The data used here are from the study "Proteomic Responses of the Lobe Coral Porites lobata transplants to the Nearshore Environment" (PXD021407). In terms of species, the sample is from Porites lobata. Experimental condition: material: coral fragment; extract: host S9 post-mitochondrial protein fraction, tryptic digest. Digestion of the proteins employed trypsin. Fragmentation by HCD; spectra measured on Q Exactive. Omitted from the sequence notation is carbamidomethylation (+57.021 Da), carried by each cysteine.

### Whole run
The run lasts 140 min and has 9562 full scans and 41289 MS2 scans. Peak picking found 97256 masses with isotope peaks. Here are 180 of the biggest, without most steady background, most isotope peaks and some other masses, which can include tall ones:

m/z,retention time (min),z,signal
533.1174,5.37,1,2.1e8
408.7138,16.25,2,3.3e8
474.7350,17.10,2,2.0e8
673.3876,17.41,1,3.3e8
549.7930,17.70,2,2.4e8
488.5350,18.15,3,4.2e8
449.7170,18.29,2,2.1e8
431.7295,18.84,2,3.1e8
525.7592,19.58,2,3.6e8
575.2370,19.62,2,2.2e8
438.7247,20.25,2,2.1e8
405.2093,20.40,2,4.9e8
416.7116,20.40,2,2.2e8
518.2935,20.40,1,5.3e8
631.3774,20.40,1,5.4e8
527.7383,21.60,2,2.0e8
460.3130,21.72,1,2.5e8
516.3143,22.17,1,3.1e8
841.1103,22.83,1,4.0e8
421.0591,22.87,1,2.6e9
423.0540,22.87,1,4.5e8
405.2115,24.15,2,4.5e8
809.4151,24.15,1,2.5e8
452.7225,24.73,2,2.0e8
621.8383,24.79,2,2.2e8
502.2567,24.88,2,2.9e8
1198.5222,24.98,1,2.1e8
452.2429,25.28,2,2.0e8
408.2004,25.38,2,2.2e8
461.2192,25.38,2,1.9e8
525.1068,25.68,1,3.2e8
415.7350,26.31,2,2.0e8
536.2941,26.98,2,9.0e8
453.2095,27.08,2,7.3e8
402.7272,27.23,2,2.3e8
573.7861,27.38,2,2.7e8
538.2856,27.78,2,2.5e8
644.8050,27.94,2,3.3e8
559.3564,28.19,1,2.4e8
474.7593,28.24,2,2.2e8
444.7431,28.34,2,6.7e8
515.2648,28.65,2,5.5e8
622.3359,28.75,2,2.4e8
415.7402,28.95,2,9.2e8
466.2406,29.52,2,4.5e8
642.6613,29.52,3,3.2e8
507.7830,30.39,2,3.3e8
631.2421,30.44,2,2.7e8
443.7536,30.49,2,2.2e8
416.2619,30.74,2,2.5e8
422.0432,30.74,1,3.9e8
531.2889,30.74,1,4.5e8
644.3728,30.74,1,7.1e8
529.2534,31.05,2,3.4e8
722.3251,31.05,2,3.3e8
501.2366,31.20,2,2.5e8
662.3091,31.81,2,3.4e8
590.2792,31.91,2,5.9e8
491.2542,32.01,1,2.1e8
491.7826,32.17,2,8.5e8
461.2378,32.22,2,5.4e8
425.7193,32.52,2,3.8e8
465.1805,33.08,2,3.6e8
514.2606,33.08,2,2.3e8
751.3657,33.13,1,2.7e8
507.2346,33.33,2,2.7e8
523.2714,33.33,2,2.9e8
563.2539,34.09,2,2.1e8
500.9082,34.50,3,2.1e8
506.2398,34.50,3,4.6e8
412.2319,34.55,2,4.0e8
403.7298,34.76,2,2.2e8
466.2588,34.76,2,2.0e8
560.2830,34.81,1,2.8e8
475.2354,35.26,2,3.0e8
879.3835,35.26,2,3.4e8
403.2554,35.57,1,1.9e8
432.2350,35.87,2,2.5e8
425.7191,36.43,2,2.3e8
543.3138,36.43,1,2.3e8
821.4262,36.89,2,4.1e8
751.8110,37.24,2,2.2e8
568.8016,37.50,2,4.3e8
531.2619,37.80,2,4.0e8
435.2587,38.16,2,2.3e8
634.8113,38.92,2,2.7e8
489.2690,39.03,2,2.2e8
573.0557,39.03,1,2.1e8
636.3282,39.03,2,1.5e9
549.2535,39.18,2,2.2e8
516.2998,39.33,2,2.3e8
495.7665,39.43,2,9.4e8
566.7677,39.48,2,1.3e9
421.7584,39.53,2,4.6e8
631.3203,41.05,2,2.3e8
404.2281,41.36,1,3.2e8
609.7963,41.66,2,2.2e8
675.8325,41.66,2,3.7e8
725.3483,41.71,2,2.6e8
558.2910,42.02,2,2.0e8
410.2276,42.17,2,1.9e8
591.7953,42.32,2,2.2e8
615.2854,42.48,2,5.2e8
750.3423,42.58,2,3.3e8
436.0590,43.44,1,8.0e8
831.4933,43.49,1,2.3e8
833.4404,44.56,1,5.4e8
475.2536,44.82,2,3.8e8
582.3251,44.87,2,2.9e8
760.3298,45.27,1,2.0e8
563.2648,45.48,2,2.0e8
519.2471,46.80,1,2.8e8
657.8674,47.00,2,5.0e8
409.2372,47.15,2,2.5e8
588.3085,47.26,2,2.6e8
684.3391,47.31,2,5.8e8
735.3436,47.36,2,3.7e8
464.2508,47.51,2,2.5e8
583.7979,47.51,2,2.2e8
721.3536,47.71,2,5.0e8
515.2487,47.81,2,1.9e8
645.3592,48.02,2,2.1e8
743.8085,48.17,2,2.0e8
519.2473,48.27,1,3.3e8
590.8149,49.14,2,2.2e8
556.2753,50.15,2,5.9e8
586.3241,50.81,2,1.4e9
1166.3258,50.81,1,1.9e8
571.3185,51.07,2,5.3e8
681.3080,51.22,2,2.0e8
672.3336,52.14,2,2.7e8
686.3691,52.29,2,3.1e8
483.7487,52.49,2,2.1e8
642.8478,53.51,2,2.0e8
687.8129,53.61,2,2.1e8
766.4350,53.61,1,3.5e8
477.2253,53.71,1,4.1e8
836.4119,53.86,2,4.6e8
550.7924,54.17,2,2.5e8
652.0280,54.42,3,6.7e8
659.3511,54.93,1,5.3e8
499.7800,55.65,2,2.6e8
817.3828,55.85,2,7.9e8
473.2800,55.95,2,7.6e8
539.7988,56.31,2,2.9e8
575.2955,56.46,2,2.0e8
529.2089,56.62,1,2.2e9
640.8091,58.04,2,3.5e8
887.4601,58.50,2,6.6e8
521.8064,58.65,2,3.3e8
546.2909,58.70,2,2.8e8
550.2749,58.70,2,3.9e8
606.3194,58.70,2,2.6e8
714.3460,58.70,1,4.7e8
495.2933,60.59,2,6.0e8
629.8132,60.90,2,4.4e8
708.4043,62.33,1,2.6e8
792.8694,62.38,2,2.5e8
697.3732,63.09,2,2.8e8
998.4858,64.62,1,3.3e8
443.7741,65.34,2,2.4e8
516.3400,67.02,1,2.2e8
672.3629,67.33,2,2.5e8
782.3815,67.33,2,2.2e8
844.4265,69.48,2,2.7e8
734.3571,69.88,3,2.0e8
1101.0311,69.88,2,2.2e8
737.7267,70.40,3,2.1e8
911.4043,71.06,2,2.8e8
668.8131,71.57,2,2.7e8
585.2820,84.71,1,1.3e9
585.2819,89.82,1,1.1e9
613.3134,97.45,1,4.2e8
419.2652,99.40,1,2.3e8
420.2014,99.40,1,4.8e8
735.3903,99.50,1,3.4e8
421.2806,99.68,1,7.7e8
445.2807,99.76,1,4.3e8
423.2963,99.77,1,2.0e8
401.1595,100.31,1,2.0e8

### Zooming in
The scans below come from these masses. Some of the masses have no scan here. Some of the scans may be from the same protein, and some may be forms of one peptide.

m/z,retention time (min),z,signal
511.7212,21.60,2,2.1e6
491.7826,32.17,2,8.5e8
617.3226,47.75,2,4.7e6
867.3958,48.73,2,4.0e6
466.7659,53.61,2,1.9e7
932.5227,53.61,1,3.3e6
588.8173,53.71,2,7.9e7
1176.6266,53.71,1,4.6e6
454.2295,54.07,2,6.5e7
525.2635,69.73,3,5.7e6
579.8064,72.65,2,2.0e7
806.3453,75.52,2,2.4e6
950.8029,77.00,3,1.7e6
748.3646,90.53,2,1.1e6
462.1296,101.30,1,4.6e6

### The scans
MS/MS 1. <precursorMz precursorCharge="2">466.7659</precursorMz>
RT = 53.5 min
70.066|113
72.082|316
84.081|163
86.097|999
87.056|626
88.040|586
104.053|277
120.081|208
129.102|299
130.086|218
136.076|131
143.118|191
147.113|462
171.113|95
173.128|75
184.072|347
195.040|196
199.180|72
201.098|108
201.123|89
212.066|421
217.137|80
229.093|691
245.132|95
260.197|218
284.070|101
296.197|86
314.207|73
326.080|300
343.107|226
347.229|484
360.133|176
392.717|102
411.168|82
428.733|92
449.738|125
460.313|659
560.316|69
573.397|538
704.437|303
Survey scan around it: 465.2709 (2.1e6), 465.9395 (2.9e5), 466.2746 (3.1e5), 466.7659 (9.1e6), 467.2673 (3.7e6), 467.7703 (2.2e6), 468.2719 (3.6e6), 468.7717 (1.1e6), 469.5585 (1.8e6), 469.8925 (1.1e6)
Labelled peaks: 147.11 (y1); 260.20 (y2); 347.23 (y3); 460.31 (y4); 704.44 (y6); 229.09 (b2); 129.10 (y1-H2O); 130.09 (y1-NH3); 212.07 (b2-NH3); 87.06 (a1); 201.10 (a2); 173.13 (internal LS-CO); 201.12 (internal LS); 296.20 (internal LSL-H2O); 314.21 (internal LSL); 70.07 (imm(P)); 84.08 (imm(K-NH3)); 86.10 (imm(L/I)); 120.08 (imm(F))
Putative peptide: NNFPLSLK [99%]

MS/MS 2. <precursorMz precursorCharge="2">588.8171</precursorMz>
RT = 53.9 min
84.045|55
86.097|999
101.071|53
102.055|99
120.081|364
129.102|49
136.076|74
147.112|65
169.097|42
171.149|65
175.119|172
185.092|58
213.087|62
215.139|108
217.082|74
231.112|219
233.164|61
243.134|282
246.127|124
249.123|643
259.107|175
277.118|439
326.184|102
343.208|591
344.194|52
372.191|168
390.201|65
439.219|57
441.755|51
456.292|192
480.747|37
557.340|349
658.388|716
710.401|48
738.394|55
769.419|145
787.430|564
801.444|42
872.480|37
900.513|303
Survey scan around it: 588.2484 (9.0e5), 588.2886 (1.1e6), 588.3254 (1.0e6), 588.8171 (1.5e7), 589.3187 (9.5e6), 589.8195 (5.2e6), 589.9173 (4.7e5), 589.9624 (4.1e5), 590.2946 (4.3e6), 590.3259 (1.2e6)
Labelled peaks: 175.12 (y1); 343.21 (y3); 456.29 (y4); 557.34 (y5); 658.39 (y6); 787.43 (y7); 900.51 (y8); 277.12 (b2); 390.20 (b3); 326.18 (y3-NH3); 769.42 (y7-H2O); 441.76 (y8-H2O(2+)); 259.11 (b2-H2O); 372.19 (b3-H2O); 102.06 (a1); 249.12 (a2); 169.10 (internal PA); 215.14 (internal TL); 243.13 (internal LE); 84.05 (imm(E-H2O)); 86.10 (imm(L/I)); 120.08 (imm(F))
Putative peptide: EFLETTLPAR [99%]

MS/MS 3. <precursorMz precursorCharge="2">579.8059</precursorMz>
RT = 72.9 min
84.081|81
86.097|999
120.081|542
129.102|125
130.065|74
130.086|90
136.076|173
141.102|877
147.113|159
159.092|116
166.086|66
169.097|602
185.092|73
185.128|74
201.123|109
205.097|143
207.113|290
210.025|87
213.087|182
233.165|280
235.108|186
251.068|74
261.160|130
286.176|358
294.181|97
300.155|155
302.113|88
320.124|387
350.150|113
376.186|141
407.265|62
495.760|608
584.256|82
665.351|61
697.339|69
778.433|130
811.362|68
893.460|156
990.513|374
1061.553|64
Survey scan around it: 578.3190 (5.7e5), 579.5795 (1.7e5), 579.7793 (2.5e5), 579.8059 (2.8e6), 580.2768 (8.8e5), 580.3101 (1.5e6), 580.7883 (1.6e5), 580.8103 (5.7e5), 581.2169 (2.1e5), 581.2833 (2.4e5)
Labelled peaks: 147.11 (y1); 294.18 (y2); 407.27 (y3); 665.35 (y5); 778.43 (y6); 893.46 (y7); 990.51 (y8); 495.76 (y8(2+)); 1061.55 (y9); 169.10 (b2); 129.10 (y1-H2O); 130.09 (y1-NH3); 141.10 (a2); 185.09 (internal PD-CO); 213.09 (internal PD); 233.17 (internal LF-CO); 261.16 (internal LF); 584.26 (internal PDLEE); 697.34 (internal PDLEEL); 84.08 (imm(K-NH3)); 86.10 (imm(L/I)); 120.08 (imm(F))
Putative peptide: PAPDLEELFK [99%]

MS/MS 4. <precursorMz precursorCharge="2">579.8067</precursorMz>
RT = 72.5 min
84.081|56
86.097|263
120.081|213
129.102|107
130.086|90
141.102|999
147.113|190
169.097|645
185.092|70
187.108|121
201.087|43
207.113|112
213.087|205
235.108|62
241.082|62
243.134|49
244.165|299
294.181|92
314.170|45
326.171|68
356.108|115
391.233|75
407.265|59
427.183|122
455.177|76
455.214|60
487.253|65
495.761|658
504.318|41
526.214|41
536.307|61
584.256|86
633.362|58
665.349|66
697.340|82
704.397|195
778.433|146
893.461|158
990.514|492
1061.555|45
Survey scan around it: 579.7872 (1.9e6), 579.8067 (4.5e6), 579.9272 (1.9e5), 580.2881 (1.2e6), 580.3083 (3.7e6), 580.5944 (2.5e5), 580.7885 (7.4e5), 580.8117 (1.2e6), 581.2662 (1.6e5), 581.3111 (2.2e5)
The same precursor as scan 3 and at about the same time. Shared peaks include that scan's y2, y3, y5, y6, y7, y8, y8(2+) and y9.
Labelled peaks: 147.11 (y1); 294.18 (y2); 407.27 (y3); 536.31 (y4); 665.35 (y5); 778.43 (y6); 893.46 (y7); 990.51 (y8); 495.76 (y8(2+)); 1061.56 (y9); 169.10 (b2); 129.10 (y1-H2O); 130.09 (y1-NH3); 487.25 (y8-NH3(2+)); 141.10 (a2); 185.09 (internal PD-CO); 213.09 (internal PD); 243.13 (internal LE); 326.17 (internal PDL); 455.21 (internal PDLE); 584.26 (internal PDLEE); 697.34 (internal PDLEEL); 84.08 (imm(K-NH3)); 86.10 (imm(L/I)); 120.08 (imm(F))
Putative peptide: PAPDLEELFK [99%]

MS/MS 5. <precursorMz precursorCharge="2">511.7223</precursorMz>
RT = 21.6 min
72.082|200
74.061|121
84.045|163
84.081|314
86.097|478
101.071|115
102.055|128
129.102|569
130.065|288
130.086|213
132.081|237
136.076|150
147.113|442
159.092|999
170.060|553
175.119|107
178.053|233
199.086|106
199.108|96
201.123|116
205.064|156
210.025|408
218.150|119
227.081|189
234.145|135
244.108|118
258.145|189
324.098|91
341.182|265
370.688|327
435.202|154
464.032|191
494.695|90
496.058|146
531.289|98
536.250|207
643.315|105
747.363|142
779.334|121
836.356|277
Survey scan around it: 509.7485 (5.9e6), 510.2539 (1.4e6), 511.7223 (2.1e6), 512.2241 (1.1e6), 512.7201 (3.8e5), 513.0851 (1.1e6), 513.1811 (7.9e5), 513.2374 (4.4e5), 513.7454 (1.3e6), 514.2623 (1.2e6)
Labelled peaks: 147.11 (y1); 435.20 (y3); 536.25 (y4); 779.33 (y6); 836.36 (y7); 244.11 (b2); 129.10 (y1-H2O); 130.09 (y1-NH3); 258.15 (y2-NH3); 74.06 (imm(T)); 84.05 (imm(E-H2O)); 84.08 (imm(K-NH3)); 101.07 (imm(Q)); 102.06 (imm(E)); 159.09 (imm(W))
Putative peptide: WGNETCQK [99%]

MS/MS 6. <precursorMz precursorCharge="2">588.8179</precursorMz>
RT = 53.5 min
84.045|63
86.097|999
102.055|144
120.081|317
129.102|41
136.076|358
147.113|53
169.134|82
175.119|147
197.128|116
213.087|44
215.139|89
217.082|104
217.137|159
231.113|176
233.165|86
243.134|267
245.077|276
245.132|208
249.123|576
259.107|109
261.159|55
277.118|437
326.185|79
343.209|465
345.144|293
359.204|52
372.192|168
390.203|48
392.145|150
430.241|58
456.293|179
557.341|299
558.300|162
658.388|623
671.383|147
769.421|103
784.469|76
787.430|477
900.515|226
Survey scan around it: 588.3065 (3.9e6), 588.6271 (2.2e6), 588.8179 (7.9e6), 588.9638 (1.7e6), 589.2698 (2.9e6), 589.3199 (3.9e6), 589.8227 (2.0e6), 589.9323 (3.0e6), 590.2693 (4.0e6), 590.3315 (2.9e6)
Same precursor as scan 2 and at about the same time. Shared peaks include that scan's b3, y1, y3, y4, y5, y6, y7 and y8.
Labelled peaks: 175.12 (y1); 343.21 (y3); 456.29 (y4); 557.34 (y5); 658.39 (y6); 787.43 (y7); 900.52 (y8); 277.12 (b2); 390.20 (b3); 326.19 (y3-NH3); 769.42 (y7-H2O); 259.11 (b2-H2O); 372.19 (b3-H2O); 102.06 (a1); 249.12 (a2); 197.13 (internal TL-H2O); 215.14 (internal TL); 233.17 (internal FL-CO); 243.13 (internal LE); 261.16 (internal FL); 84.05 (imm(E-H2O)); 86.10 (imm(L/I)); 120.08 (imm(F))
Putative peptide: EFLETTLPAR [99%]

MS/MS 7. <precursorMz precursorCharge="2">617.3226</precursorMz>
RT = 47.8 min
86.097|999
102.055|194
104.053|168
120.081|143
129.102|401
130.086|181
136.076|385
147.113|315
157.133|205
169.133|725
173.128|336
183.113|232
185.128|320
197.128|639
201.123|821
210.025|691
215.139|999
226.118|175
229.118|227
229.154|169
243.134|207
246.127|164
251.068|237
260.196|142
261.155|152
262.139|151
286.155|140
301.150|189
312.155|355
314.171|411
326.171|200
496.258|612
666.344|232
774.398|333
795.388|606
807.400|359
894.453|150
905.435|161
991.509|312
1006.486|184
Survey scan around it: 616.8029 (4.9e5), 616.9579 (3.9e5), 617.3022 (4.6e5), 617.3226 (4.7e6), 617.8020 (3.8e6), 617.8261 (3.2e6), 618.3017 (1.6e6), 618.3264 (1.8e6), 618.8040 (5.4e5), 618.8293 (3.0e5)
Labelled peaks: 147.11 (y1); 262.14 (y2); 666.34 (y6); 795.39 (y7); 894.45 (y8); 991.51 (y9); 496.26 (y9(2+)); 243.13 (b2); 129.10 (y1-H2O); 130.09 (y1-NH3); 102.06 (a1); 215.14 (a2); 326.17 (internal PVE); 86.10 (imm(L/I)); 136.08 (imm(Y))
Putative peptide: EIPVEYAAVDK [99%]

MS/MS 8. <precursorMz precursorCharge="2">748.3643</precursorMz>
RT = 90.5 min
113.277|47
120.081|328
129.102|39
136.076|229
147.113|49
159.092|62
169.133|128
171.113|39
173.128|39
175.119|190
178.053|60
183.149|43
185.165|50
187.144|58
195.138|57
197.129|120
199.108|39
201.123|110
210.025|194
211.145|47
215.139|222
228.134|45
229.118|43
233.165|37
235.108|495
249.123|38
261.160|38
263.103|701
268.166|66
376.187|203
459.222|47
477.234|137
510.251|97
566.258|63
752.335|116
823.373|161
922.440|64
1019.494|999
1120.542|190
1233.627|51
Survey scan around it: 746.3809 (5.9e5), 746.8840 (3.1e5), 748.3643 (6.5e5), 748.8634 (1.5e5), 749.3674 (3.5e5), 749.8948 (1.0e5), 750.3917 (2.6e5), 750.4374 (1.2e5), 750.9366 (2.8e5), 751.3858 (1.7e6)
Labelled peaks: 175.12 (y1); 566.26 (y4); 752.34 (y5); 823.37 (y6); 922.44 (y7); 1019.49 (y8); 510.25 (y8(2+)); 1120.54 (y9); 1233.63 (y10); 263.10 (b2); 376.19 (b3); 477.23 (b4); 459.22 (b4-H2O); 235.11 (a2); 169.13 (internal PV-CO); 171.11 (internal VA); 187.14 (internal LT-CO); 197.13 (internal PV); 199.11 (internal TP); 215.14 (internal LT); 233.17 (internal FL-CO); 261.16 (internal FL); 268.17 (internal PVA); 120.08 (imm(F)); 159.09 (imm(W))
Putative peptide: DFLTPVAWFEDR [99%]

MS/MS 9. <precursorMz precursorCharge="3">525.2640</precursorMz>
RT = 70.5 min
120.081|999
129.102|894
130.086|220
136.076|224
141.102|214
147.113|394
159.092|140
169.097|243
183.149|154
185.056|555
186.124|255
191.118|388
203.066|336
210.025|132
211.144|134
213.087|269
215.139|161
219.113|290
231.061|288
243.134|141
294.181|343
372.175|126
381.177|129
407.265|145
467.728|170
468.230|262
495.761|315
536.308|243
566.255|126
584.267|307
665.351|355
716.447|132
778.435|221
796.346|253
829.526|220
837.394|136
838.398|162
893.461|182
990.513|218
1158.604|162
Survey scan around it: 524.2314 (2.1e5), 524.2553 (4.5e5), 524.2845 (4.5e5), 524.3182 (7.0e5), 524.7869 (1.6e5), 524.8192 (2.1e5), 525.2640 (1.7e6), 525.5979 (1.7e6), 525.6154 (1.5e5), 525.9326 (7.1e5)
Relative to scan 4, the neutral mass is about 415.17 Da heavier. Recurring here: that scan's y2, y3, y4, y5, y6, y7, y8 and y8(2+). Moved by the same mass: scan 4's b2 to 584.27 (b6 here).
Labelled peaks: 147.11 (y1); 294.18 (y2); 407.27 (y3); 536.31 (y4); 665.35 (y5); 778.44 (y6); 893.46 (y7); 990.51 (y8); 495.76 (y8(2+)); 1158.60 (y10); 231.06 (b2); 584.27 (b6); 796.35 (b8); 129.10 (y1-H2O); 130.09 (y1-NH3); 566.26 (b6-H2O); 203.07 (a2); 141.10 (internal PA-CO); 169.10 (internal PA); 186.12 (internal GK); 213.09 (internal PD); 215.14 (internal LE-CO); 243.13 (internal LE); 372.18 (internal LEE); 381.18 (internal PAPD); 120.08 (imm(F))
Putative peptide: DDGKPAPDLEELFK [99%]

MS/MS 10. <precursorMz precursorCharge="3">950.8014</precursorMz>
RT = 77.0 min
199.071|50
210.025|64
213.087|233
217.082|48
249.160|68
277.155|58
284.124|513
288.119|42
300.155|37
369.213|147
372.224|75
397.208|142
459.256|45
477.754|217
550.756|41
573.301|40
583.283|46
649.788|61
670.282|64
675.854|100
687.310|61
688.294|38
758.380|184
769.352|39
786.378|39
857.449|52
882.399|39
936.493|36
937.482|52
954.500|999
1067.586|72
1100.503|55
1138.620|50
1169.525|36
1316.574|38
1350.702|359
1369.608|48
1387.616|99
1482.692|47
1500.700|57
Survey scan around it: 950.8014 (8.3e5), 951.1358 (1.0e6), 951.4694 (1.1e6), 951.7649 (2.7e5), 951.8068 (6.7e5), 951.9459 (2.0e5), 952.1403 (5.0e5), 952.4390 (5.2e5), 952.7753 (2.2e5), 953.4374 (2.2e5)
Labelled peaks: 372.22 (y3); 459.26 (y4); 573.30 (y5); 758.38 (y7); 857.45 (y8); 954.50 (y9); 477.75 (y9(2+)); 1067.59 (y10); 1138.62 (y11); 1350.70 (y13); 675.85 (y13(2+)); 277.16 (b2); 882.40 (b8); 1100.50 (b10); 1316.57 (b12); 1387.62 (b13); 1500.70 (b14); 936.49 (y9-H2O); 937.48 (y9-NH3); 1169.53 (b11-H2O); 1369.61 (b13-H2O); 1482.69 (b14-H2O); 249.16 (a2); 199.07 (internal SE-H2O); 213.09 (internal PD); 217.08 (internal SE); 284.12 (internal PDA); 288.12 (internal ASE); 300.16 (internal DAL); 397.21 (internal ALPD); 583.28 (internal PVGQNS)
Putative peptide: YLTGFGNEFASEALPDALPVGQNSPQK [99%]

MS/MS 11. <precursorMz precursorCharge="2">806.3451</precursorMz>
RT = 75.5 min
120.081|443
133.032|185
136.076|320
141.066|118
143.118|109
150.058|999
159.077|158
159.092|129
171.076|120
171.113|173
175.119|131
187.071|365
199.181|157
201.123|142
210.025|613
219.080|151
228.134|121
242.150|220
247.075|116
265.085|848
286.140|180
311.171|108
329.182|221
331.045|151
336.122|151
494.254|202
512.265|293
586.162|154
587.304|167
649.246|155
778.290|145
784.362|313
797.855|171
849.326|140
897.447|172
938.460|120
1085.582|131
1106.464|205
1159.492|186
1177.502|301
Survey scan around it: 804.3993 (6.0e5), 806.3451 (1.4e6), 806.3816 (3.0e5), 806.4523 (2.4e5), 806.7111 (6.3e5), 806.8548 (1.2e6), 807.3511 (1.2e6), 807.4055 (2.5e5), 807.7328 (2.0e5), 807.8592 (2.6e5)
Labelled peaks: 150.06 (y1); 265.09 (y2); 336.12 (y3); 242.15 (b3); 329.18 (b4); 1106.46 (b11); 1177.50 (b12); 247.08 (y2-H2O); 311.17 (b4-H2O); 1159.49 (b12-H2O); 143.12 (internal GL-CO); 159.08 (internal AD-CO); 171.11 (internal GL); 187.07 (internal AD); 201.12 (internal LS); 286.14 (internal VAD); 649.25 (internal PSDSFD); 120.08 (imm(F))
Putative peptide: AGLSPSDSFDEAVADM [90%]

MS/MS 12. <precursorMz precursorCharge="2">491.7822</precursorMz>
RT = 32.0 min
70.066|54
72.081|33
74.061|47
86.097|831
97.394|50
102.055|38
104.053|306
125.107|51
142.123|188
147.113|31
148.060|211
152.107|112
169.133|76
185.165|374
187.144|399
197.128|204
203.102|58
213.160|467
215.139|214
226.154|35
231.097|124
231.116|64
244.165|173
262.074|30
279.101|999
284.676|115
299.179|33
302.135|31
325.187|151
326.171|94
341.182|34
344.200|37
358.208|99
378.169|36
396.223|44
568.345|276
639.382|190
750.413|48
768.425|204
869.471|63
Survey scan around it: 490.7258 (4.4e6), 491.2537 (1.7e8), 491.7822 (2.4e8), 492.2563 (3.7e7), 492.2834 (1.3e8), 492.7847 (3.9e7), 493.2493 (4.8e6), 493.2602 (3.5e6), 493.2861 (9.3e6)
Labelled peaks: nothing assigned
Putative peptide: unassigned

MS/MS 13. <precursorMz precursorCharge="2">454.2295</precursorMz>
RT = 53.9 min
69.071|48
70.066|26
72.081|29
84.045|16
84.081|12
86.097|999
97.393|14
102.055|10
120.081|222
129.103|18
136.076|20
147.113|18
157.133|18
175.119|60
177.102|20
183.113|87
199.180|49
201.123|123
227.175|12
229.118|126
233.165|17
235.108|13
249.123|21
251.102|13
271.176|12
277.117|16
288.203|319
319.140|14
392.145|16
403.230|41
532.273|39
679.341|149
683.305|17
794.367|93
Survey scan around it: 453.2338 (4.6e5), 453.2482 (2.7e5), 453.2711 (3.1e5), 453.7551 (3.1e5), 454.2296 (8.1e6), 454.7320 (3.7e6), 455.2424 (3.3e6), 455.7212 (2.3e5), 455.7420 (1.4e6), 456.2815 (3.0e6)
Labelled peaks: 175.12 (y1); 288.20 (y2); 403.23 (y3); 532.27 (y4); 679.34 (y5); 794.37 (y6); 229.12 (b2); 271.18 (y2-NH3); 201.12 (a2); 249.12 (internal FE-CO); 277.12 (internal FE); 392.15 (internal DFE); 84.05 (imm(E-H2O)); 86.10 (imm(L/I)); 102.06 (imm(E)); 120.08 (imm(F))
Putative peptide: IDFEDIR [95%]

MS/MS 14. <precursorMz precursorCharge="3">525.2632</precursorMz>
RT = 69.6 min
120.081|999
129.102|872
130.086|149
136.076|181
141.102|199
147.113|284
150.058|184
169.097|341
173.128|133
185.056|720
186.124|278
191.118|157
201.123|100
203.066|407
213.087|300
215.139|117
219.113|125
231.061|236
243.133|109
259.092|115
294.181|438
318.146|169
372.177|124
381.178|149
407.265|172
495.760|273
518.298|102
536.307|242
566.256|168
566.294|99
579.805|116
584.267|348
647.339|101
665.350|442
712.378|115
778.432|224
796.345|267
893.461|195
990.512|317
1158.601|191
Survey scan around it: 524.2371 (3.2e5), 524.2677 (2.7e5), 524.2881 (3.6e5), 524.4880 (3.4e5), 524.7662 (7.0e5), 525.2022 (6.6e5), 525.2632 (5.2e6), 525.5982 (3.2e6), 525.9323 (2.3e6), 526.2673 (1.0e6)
Same precursor as scan 9. The peaks in common include that scan's y3, y4, y5, y6, y7, y8, y8(2+) and y10.
Labelled peaks: 147.11 (y1); 294.18 (y2); 407.27 (y3); 536.31 (y4); 665.35 (y5); 778.43 (y6); 893.46 (y7); 990.51 (y8); 495.76 (y8(2+)); 1158.60 (y10); 579.81 (y10(2+)); 231.06 (b2); 584.27 (b6); 796.35 (b8); 129.10 (y1-H2O); 130.09 (y1-NH3); 518.30 (y4-H2O); 647.34 (y5-H2O); 566.26 (b6-H2O); 203.07 (a2); 141.10 (internal PA-CO); 169.10 (internal PA); 186.12 (internal GK); 213.09 (internal PD); 215.14 (internal LE-CO); 243.13 (internal LE); 259.09 (internal EE); 372.18 (internal LEE); 381.18 (internal PAPD); 120.08 (imm(F))
Putative peptide: DDGKPAPDLEELFK [99%]

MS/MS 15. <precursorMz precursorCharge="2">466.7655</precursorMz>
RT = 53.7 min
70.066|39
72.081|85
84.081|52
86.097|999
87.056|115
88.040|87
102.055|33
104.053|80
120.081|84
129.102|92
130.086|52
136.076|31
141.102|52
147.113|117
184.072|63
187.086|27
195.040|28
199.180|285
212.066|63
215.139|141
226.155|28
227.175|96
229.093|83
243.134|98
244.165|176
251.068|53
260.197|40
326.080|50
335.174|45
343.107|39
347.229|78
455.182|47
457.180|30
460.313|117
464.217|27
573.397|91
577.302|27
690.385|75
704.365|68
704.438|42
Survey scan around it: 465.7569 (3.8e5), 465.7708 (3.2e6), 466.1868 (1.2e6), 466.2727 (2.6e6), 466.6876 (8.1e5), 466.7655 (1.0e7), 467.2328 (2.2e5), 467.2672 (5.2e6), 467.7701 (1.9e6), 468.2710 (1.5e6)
The same precursor as scan 1 and at about the same time. Shared peaks include that scan's b2, y1, y2, y3, y4 and y6.
Labelled peaks: 147.11 (y1); 260.20 (y2); 347.23 (y3); 460.31 (y4); 704.44 (y6); 229.09 (b2); 129.10 (y1-H2O); 130.09 (y1-NH3); 212.07 (b2-NH3); 87.06 (a1); 70.07 (imm(P)); 84.08 (imm(K-NH3)); 86.10 (imm(L/I)); 120.08 (imm(F))
Putative peptide: NNFPLSLK [98%]

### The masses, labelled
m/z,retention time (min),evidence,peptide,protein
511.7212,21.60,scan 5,WGNETCQK,"a variant or close relative of Homogentisate 1,2-dioxygenase (A0ABN8MP15)"
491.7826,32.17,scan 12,unknown,-
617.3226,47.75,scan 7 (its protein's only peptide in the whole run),EIPVEYAAVDK,Pyroglutamyl-peptidase I (A0ABN8Q757) (rests on one peptide)
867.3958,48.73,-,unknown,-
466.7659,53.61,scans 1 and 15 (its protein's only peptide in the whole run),NNFPLSLK,Uncharacterized protein (A0ABN8QEX6) (rests on one peptide)
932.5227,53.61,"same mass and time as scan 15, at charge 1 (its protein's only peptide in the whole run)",NNFPLSLK,Uncharacterized protein (A0ABN8QEX6) (rests on one peptide)
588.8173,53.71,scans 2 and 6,EFLETTLPAR,Glutathione S-transferase (A0ABN8Q2C5)
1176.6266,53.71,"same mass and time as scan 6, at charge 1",EFLETTLPAR,Glutathione S-transferase (A0ABN8Q2C5)
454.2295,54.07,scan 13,IDFEDIR,Glutathione S-transferase (A0ABN8Q2C5)
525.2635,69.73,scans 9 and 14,DDGKPAPDLEELFK,Glutathione S-transferase (A0ABN8Q2C5)
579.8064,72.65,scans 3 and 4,PAPDLEELFK,Glutathione S-transferase (A0ABN8Q2C5)
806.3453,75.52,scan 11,AGLSPSDSFDEAVADM,Glutathione S-transferase (A0ABN8Q2C5)
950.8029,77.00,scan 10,YLTGFGNEFASEALPDALPVGQNSPQK,"Homogentisate 1,2-dioxygenase (A0ABN8MP15)"
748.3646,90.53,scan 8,DFLTPVAWFEDR,"Homogentisate 1,2-dioxygenase (A0ABN8MP15)"
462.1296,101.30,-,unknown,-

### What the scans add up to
- Scans 2, 3, 4, 6, 9, 11, 13 and 14: 5 peptides of Glutathione S-transferase (PLOB_00001228, A0ABN8Q2C5). These scans cover residues 247-253, 299-314, 344-353 and 399-412 of its 442 residues.
- Scans 5, 8 and 10: 3 peptides of Homogentisate 1,2-dioxygenase (PLOB_00000553, A0ABN8MP15) or of its close relatives.